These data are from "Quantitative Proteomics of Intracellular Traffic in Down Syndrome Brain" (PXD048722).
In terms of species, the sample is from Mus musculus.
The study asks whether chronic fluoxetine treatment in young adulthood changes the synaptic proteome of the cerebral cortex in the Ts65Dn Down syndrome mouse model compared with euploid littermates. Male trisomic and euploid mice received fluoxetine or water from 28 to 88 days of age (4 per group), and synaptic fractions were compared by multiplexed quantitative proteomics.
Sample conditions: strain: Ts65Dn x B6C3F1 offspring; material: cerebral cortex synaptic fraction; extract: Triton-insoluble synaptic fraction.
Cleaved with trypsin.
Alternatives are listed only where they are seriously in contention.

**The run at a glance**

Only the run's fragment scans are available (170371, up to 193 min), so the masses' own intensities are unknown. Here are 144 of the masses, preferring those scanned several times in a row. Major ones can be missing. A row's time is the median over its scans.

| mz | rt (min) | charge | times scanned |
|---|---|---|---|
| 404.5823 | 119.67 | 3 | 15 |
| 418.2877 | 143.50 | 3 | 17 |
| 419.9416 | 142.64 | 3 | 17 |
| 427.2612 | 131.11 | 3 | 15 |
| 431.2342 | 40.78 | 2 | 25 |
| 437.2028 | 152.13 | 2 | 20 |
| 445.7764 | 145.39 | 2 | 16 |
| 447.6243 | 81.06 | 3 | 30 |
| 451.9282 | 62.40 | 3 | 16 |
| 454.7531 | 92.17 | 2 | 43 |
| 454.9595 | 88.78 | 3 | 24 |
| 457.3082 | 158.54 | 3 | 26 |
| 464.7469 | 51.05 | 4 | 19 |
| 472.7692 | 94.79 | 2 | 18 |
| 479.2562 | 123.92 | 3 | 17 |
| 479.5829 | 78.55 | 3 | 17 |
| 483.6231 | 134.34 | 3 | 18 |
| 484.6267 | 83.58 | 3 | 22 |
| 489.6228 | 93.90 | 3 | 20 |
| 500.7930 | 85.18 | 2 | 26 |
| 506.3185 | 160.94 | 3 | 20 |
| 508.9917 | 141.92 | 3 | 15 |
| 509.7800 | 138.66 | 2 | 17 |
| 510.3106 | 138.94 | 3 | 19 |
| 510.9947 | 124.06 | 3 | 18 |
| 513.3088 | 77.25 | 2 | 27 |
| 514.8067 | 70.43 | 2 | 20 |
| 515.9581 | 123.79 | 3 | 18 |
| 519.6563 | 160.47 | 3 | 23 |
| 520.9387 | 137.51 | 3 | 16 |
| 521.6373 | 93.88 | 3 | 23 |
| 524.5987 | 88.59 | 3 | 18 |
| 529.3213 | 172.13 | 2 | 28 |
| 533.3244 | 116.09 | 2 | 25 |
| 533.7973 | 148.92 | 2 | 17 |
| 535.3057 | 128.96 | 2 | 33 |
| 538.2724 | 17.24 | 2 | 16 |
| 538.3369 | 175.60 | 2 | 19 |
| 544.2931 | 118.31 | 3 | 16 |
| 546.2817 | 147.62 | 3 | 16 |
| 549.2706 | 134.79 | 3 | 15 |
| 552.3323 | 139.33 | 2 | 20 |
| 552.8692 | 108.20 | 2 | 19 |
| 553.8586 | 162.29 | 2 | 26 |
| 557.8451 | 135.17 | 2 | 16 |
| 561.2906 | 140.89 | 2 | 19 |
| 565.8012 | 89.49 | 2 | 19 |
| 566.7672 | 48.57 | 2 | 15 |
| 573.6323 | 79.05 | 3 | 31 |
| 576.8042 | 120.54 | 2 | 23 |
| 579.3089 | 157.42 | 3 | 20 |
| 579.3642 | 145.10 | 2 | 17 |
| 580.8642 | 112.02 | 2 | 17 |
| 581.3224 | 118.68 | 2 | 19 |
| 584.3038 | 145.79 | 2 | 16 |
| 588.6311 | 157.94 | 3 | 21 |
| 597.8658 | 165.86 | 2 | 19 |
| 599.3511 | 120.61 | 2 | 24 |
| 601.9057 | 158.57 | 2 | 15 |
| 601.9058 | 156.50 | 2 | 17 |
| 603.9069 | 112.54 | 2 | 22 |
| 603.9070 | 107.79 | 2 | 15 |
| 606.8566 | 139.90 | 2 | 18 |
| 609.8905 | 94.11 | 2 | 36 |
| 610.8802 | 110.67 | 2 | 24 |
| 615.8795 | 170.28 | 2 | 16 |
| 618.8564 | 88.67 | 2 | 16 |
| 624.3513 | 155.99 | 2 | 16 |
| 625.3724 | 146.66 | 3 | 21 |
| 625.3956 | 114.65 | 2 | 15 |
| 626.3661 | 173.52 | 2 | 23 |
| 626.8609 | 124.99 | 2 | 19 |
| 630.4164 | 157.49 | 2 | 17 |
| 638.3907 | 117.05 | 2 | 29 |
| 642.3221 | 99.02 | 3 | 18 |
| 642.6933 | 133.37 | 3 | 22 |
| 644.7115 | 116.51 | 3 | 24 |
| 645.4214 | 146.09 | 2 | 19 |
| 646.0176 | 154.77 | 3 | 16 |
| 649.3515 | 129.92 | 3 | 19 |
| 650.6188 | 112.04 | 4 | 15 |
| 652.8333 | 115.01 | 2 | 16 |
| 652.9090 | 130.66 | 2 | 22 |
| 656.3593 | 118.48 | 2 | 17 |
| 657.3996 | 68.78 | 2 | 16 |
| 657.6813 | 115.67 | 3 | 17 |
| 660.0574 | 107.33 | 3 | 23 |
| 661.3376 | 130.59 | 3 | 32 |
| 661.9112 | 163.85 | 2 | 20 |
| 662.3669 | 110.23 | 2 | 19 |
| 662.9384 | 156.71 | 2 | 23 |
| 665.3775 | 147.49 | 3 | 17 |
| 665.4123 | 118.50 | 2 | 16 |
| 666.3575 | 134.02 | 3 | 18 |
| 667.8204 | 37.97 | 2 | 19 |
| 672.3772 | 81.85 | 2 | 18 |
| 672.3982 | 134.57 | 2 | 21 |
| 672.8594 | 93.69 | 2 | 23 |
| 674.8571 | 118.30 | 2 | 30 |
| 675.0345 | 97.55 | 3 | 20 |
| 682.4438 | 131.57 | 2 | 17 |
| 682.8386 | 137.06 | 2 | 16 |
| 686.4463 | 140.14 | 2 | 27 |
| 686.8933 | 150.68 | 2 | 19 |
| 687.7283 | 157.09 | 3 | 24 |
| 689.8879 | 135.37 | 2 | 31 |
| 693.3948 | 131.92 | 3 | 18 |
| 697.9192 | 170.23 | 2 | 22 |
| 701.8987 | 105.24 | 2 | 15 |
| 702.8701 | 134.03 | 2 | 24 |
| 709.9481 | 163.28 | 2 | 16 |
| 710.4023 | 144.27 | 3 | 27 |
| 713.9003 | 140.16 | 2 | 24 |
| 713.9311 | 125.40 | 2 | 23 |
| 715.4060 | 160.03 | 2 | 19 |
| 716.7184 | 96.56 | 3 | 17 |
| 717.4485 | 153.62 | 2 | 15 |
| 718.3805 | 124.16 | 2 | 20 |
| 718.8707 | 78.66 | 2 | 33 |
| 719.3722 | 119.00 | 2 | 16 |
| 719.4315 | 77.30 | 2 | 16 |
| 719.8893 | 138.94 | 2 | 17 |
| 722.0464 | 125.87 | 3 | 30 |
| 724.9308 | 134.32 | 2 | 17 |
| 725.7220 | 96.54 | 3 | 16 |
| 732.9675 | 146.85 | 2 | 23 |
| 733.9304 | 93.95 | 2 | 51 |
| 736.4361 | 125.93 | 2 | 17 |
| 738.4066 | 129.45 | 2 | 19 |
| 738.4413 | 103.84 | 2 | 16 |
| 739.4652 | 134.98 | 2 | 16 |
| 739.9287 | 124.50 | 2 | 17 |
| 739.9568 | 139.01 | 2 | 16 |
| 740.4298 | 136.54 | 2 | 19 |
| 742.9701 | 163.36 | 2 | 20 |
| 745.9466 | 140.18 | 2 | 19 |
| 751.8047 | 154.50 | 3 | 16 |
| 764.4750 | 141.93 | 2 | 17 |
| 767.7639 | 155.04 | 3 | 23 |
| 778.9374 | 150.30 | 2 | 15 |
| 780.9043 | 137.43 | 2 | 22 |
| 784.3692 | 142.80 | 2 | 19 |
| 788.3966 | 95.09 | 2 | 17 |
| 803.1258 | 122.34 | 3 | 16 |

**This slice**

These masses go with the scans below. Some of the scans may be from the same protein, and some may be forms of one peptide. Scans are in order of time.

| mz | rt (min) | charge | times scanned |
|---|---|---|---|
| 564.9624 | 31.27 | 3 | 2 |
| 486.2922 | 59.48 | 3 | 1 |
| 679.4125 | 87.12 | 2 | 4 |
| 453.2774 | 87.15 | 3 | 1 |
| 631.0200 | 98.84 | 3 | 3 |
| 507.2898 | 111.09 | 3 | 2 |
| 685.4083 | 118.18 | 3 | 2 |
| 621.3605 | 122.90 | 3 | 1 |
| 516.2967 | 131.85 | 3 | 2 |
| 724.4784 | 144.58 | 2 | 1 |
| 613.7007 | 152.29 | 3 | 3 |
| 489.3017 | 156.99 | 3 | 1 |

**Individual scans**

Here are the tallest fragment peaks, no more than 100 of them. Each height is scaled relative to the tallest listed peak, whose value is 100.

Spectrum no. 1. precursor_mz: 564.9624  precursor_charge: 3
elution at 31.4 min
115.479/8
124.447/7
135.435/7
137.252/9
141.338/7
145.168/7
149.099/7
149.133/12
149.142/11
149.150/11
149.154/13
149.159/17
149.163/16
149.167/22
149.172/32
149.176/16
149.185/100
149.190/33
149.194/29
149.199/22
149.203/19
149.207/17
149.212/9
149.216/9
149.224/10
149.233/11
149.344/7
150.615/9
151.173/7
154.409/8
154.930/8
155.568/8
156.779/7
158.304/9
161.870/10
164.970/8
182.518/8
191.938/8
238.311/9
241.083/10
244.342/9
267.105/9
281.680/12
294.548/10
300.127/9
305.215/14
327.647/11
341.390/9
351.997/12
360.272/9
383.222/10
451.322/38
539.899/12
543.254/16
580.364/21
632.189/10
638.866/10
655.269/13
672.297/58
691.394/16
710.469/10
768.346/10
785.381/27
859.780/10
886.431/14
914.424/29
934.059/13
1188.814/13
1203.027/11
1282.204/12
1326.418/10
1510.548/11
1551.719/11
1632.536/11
Assignment: QREEEIEAQEK[TMTpro] - secure
Protein: DnaJ homolog subfamily C member 8 (Dnajc8, Q6NZB0)
What each peak is: 281.68: y2-H2O++, 305.22: intact tag, 327.65: b5-H2O++, 451.32: y1, 543.25: b4, 580.36: y2, 655.27: b5-NH3, 672.30: b5, 691.39: y3-NH3, 785.38: b6, 886.43: a7, 914.42: b7

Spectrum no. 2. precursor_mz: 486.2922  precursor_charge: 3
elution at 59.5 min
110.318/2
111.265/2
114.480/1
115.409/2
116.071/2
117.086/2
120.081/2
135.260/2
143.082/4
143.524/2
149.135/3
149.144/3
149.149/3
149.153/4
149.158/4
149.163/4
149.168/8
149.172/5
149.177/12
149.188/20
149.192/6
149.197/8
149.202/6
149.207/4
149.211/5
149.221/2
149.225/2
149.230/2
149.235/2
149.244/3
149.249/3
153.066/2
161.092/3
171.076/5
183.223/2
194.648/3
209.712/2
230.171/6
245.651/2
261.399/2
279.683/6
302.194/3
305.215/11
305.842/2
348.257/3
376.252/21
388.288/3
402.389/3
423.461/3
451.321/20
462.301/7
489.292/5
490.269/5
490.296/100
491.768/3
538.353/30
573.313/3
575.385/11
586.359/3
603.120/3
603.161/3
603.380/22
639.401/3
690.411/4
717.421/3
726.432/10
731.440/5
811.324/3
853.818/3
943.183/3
Assignment: [TMTpro]-ANLQSTSK[TMTpro] - secure
Protein: DmX-like protein 1 (Dmxl1, Q6PNC0)
What each peak is: 305.22: intact tag, 348.26: a1, 376.25: b1, 451.32: y1, 462.30: a2, 490.30: b2, 538.35: y2, 575.39: a3, 586.36: b3-NH3, 603.38: b3, 639.40: y3, 726.43: y4, 731.44: b4

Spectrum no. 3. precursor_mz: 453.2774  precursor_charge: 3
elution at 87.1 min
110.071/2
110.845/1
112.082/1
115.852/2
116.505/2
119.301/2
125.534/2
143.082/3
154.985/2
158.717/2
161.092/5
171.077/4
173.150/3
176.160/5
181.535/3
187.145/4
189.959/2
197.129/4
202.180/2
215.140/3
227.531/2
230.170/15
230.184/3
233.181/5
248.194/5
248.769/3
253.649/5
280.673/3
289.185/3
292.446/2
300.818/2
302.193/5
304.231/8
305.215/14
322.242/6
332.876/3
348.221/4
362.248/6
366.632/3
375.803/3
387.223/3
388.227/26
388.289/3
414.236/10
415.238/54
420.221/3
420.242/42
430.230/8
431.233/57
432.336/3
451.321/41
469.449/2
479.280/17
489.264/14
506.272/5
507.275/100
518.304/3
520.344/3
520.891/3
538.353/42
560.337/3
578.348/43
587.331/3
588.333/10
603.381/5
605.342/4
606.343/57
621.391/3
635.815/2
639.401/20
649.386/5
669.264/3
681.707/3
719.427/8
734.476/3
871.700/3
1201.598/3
Assignment: [TMTpro]-DSVLTSK[TMTpro] - secure
Protein: DnaJ homolog subfamily C member 8 (Dnajc8, Q6NZB0) (or a close relative)
What each peak is: 187.15: int LT-CO, 197.13: int LT-H2O, 215.14: int LT, 305.22: intact tag, 420.24: b1, 451.32: y1, 479.28: a2, 489.26: b2-H2O, 507.28: b2, 520.34: y2-H2O, 538.35: y2, 578.35: a3, 588.33: b3-H2O, 606.34: b3, 621.39: y3-H2O, 639.40: y3, 719.43: b4, 734.48: y4-H2O

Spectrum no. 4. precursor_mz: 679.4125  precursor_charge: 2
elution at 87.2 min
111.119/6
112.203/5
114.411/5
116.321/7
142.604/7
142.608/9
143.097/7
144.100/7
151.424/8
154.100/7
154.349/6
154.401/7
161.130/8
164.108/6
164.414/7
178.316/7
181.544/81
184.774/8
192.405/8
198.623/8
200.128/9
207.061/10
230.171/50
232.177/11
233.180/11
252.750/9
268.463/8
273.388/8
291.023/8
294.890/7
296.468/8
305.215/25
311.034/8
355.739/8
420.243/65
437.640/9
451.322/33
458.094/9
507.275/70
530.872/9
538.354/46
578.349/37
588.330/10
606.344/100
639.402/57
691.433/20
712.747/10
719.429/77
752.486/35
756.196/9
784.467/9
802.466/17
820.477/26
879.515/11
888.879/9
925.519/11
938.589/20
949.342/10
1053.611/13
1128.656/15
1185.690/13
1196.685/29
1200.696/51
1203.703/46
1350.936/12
The same neutral mass as scan 3, in a different charge state and at about the same time. The peaks in common include that scan's b1, b2, b3, b4, y1, y2 and y3.
Assignment: [TMTpro]-DSVLTSK[TMTpro] - secure
Protein: DnaJ homolog subfamily C member 8 (Dnajc8, Q6NZB0) (or a close relative)
What each peak is: 305.22: intact tag, 420.24: b1, 451.32: y1, 507.28: b2, 538.35: y2, 578.35: a3, 588.33: b3-H2O, 606.34: b3, 639.40: y3, 691.43: a4, 719.43: b4, 752.49: y4, 802.47: b5-H2O, 820.48: b5, 938.59: y6

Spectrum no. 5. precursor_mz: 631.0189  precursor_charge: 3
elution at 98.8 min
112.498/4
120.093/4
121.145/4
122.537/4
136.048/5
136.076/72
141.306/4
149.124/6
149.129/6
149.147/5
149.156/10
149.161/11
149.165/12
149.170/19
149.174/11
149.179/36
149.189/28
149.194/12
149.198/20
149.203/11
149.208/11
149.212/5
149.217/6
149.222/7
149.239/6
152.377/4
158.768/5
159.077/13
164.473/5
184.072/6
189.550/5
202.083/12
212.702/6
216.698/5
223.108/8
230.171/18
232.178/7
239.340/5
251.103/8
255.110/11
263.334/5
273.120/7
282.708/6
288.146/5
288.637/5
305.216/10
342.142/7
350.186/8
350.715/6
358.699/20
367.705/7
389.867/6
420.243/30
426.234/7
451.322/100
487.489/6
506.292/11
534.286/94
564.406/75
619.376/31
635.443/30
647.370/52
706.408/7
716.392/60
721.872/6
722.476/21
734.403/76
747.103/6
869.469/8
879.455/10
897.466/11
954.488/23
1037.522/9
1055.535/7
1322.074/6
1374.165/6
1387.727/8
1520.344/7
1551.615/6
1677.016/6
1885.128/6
Assignment: [TMTpro]-DNISYGTNSALK[TMTpro] - secure
Protein: Protein FAM81A (Fam81a, Q3UXZ6)
What each peak is: 136.08: imm. Y, 159.08: int GT, 184.07: int NS-H2O, 202.08: int NS, 223.11: int SY-CO, 251.10: int SY, 255.11: int GTN-H2O, 273.12: int GTN, 282.71: y2++, 305.22: intact tag, 420.24: b1, 451.32: y1, 506.29: a2, 534.29: b2, 564.41: y2, 619.38: a3, 635.44: y3, 647.37: b3, 706.41: a4, 716.39: b4-H2O, 722.48: y4, 734.40: b4, 869.47: a5, 879.46: b5-H2O, 897.47: b5, 954.49: b6, 1037.52: b7-H2O, 1055.54: b7

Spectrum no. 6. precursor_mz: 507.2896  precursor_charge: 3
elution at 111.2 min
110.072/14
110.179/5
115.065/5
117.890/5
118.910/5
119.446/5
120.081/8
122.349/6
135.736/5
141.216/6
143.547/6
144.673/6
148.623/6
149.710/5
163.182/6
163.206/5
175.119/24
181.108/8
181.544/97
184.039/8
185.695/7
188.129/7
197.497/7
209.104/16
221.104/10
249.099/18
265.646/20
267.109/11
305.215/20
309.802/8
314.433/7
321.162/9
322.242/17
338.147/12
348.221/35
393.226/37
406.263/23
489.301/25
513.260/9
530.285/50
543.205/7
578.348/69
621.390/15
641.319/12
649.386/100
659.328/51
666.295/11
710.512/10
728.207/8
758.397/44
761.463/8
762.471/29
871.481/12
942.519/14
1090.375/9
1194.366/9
Assignment: [TMTpro]-TTAALVEHAFR - secure
Protein: Protein FAM81A (Fam81a, Q3UXZ6)
What each peak is: 110.07: imm. H, 120.08: imm. F, 175.12: y1, 181.11: int HA-CO, 209.10: int HA, 249.10: int EH-H2O, 265.65: y4++, 267.11: int EH, 305.22: intact tag, 321.16: y5-H2O++, 338.15: int EHA, 393.23: y3, 406.26: b1, 489.30: b2-H2O, 513.26: y4-NH3, 530.29: y4, 578.35: b3, 621.39: a4, 641.32: y5-H2O, 649.39: b4, 659.33: y5, 758.40: y6, 762.47: b5, 871.48: y7, 942.52: y8

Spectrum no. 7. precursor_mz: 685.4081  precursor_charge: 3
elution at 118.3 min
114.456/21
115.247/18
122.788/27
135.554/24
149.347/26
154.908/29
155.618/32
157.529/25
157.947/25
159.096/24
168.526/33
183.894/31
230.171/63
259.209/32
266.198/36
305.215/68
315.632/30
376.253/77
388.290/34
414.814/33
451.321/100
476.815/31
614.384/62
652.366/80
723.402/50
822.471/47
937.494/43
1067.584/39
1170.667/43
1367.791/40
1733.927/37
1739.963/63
Assignment: [TMTpro]-AFEAVDK[TMTpro]AYK[TMTpro] - secure
Protein: DnaJ homolog subfamily C member 8 (Dnajc8, Q6NZB0)
What each peak is: 305.22: intact tag, 376.25: b1, 451.32: y1, 614.38: y2, 652.37: b3, 723.40: b4, 822.47: b5, 937.49: b6

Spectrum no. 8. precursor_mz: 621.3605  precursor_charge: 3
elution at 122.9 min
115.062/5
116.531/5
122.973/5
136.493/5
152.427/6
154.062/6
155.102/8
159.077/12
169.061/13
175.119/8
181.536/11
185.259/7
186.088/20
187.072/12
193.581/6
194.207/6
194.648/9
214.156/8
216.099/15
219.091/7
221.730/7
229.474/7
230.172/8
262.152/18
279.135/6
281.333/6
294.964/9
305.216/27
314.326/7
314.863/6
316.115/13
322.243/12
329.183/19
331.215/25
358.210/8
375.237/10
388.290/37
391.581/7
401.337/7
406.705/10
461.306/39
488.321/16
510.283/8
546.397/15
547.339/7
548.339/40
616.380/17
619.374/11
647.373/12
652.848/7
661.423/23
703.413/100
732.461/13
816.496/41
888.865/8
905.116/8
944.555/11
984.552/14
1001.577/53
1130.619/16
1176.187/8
Assignment: IK[TMTpro]DAEGQISQLLSR - secure
Protein: Protein FAM81A (Fam81a, Q3UXZ6)
What each peak is: 159.08: int DA-CO, 175.12: y1, 186.09: int GQ, 187.07: int DA, 216.10: int SQ, 262.15: y2, 305.22: intact tag, 316.12: int DAE, 329.18: int QIS, 331.22: b3++, 358.21: y3-NH3, 375.24: y3, 488.32: y4, 546.40: b2, 548.34: int K[TMTpro]D, 616.38: y5, 619.37: int K[TMTpro]DA, 661.42: b3, 703.41: y6, 732.46: b4, 816.50: y7, 944.56: y8, 984.55: y9-NH3, 1001.58: y9, 1130.62: y10

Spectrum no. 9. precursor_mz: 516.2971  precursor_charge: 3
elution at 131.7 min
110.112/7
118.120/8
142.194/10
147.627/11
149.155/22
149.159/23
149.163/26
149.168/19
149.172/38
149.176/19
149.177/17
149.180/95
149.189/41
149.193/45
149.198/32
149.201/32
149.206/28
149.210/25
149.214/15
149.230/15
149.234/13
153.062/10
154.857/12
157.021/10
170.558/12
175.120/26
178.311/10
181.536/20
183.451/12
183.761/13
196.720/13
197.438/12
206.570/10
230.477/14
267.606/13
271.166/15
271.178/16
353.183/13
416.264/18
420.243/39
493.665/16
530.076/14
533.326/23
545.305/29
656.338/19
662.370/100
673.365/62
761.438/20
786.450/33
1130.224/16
Assignment: [TMTpro]-DIEVLQEQIR - secure
Protein: Protein FAM81A (Fam81a, Q3UXZ6)
What each peak is: 175.12: y1, 271.18: y2-NH3, 416.26: y3, 420.24: b1, 533.33: b2, 545.31: y4, 656.34: y5-NH3, 662.37: b3, 673.37: y5, 761.44: b4, 786.45: y6

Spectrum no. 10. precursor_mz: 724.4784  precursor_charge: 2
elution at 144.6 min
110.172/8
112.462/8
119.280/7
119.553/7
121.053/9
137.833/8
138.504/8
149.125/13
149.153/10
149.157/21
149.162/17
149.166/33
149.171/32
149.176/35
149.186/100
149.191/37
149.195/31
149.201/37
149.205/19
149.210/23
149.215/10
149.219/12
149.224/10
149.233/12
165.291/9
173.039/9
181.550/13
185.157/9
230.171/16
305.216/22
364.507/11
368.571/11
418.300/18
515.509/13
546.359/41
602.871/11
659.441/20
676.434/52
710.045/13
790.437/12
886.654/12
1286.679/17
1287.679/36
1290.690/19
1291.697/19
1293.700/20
Assignment: [TMTpro]-LQIIPGAK[TMTpro] - probable
Protein: DmX-like protein 1 (Dmxl1, Q6PNC0)
What each peak is: 305.22: intact tag, 418.30: b1, 546.36: b2, 659.44: b3, 676.43: y4

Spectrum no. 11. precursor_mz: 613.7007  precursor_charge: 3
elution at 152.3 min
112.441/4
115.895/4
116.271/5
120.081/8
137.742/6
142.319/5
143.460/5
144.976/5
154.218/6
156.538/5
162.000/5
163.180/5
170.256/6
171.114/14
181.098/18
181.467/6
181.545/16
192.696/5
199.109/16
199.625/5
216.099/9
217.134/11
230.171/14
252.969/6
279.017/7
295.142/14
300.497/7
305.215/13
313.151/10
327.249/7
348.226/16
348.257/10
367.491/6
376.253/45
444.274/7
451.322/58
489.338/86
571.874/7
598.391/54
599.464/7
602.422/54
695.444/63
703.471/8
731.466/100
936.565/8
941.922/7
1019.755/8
Assignment: [TMTpro]-ALLEPTNTPFK[TMTpro] - secure
Protein: DmX-like protein 1 (Dmxl1, Q6PNC0)
What each peak is: 120.08: imm. F, 171.11: int PT-CO, 181.10: int PT-H2O, 199.11: int PT, 216.10: int TN, 295.14: int PTN-H2O, 305.22: intact tag, 313.15: int PTN, 348.23: y3++, 348.26: a1, 376.25: b1, 451.32: y1, 489.34: b2, 598.39: y2, 602.42: b3, 695.44: y3, 703.47: a4, 731.47: b4

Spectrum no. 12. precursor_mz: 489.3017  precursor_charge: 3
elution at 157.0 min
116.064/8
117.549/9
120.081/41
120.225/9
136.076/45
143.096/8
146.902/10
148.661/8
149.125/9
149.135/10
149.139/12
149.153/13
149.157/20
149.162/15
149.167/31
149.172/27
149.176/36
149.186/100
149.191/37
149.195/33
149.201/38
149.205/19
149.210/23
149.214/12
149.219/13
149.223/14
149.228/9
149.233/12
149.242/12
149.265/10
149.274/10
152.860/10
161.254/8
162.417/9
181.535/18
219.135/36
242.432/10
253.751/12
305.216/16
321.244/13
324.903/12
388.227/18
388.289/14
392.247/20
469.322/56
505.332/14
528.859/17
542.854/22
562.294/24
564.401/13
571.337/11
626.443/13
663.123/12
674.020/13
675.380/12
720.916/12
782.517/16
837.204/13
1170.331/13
Assignment: [TMTpro]-SLK[TMTpro]FYSL - probable
Protein: Pre-mRNA-processing factor 19 (Prpf19, Q99KP6)
What each peak is: 120.08: imm. F, 136.08: imm. Y, 219.14: y2, 305.22: intact tag, 392.25: b1, 469.32: b3++, 505.33: b2, 542.85: b4++

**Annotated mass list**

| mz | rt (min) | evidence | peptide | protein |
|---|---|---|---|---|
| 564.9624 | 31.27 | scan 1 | QREEEIEAQEK[TMTpro] | Dnajc8 |
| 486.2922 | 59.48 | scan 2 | [TMTpro]-ANLQSTSK[TMTpro] | Dmxl1 |
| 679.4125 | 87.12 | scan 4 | [TMTpro]-DSVLTSK[TMTpro] | Dnajc8 (or a close relative) |
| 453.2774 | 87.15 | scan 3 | [TMTpro]-DSVLTSK[TMTpro] | Dnajc8 (or a close relative) |
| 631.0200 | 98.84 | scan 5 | [TMTpro]-DNISYGTNSALK[TMTpro] | Fam81a |
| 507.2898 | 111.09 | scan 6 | [TMTpro]-TTAALVEHAFR | Fam81a |
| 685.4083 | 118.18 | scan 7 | [TMTpro]-AFEAVDK[TMTpro]AYK[TMTpro] | Dnajc8 |
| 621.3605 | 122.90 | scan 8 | IK[TMTpro]DAEGQISQLLSR | Fam81a |
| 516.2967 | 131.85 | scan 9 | [TMTpro]-DIEVLQEQIR | Fam81a |
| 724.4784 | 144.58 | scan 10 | [TMTpro]-LQIIPGAK[TMTpro] | Dmxl1 |
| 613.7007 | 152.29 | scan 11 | [TMTpro]-ALLEPTNTPFK[TMTpro] | Dmxl1 |
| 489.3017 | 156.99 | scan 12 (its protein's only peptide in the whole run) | [TMTpro]-SLK[TMTpro]FYSL | Prpf19 (rests on one peptide) |

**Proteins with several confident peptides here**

- Scans 1, 3, 4 and 7: 3 peptides of DnaJ homolog subfamily C member 8 (Dnajc8, Q6NZB0). These scans cover residues 34-40, 99-108 and 191-201 of its 253 residues. 1 of the peptides could also come from a close relative.
- Scans 2, 10 and 11: 3 peptides of DmX-like protein 1 (Dmxl1, Q6PNC0). These scans cover residues 47-54, 933-940 and 2558-2568 of its 3013 residues.
- Scans 5, 6, 8 and 9: 4 peptides of Protein FAM81A (Fam81a, Q3UXZ6). These scans cover residues 40-50, 93-102, 105-116 and 172-185 of its 364 residues.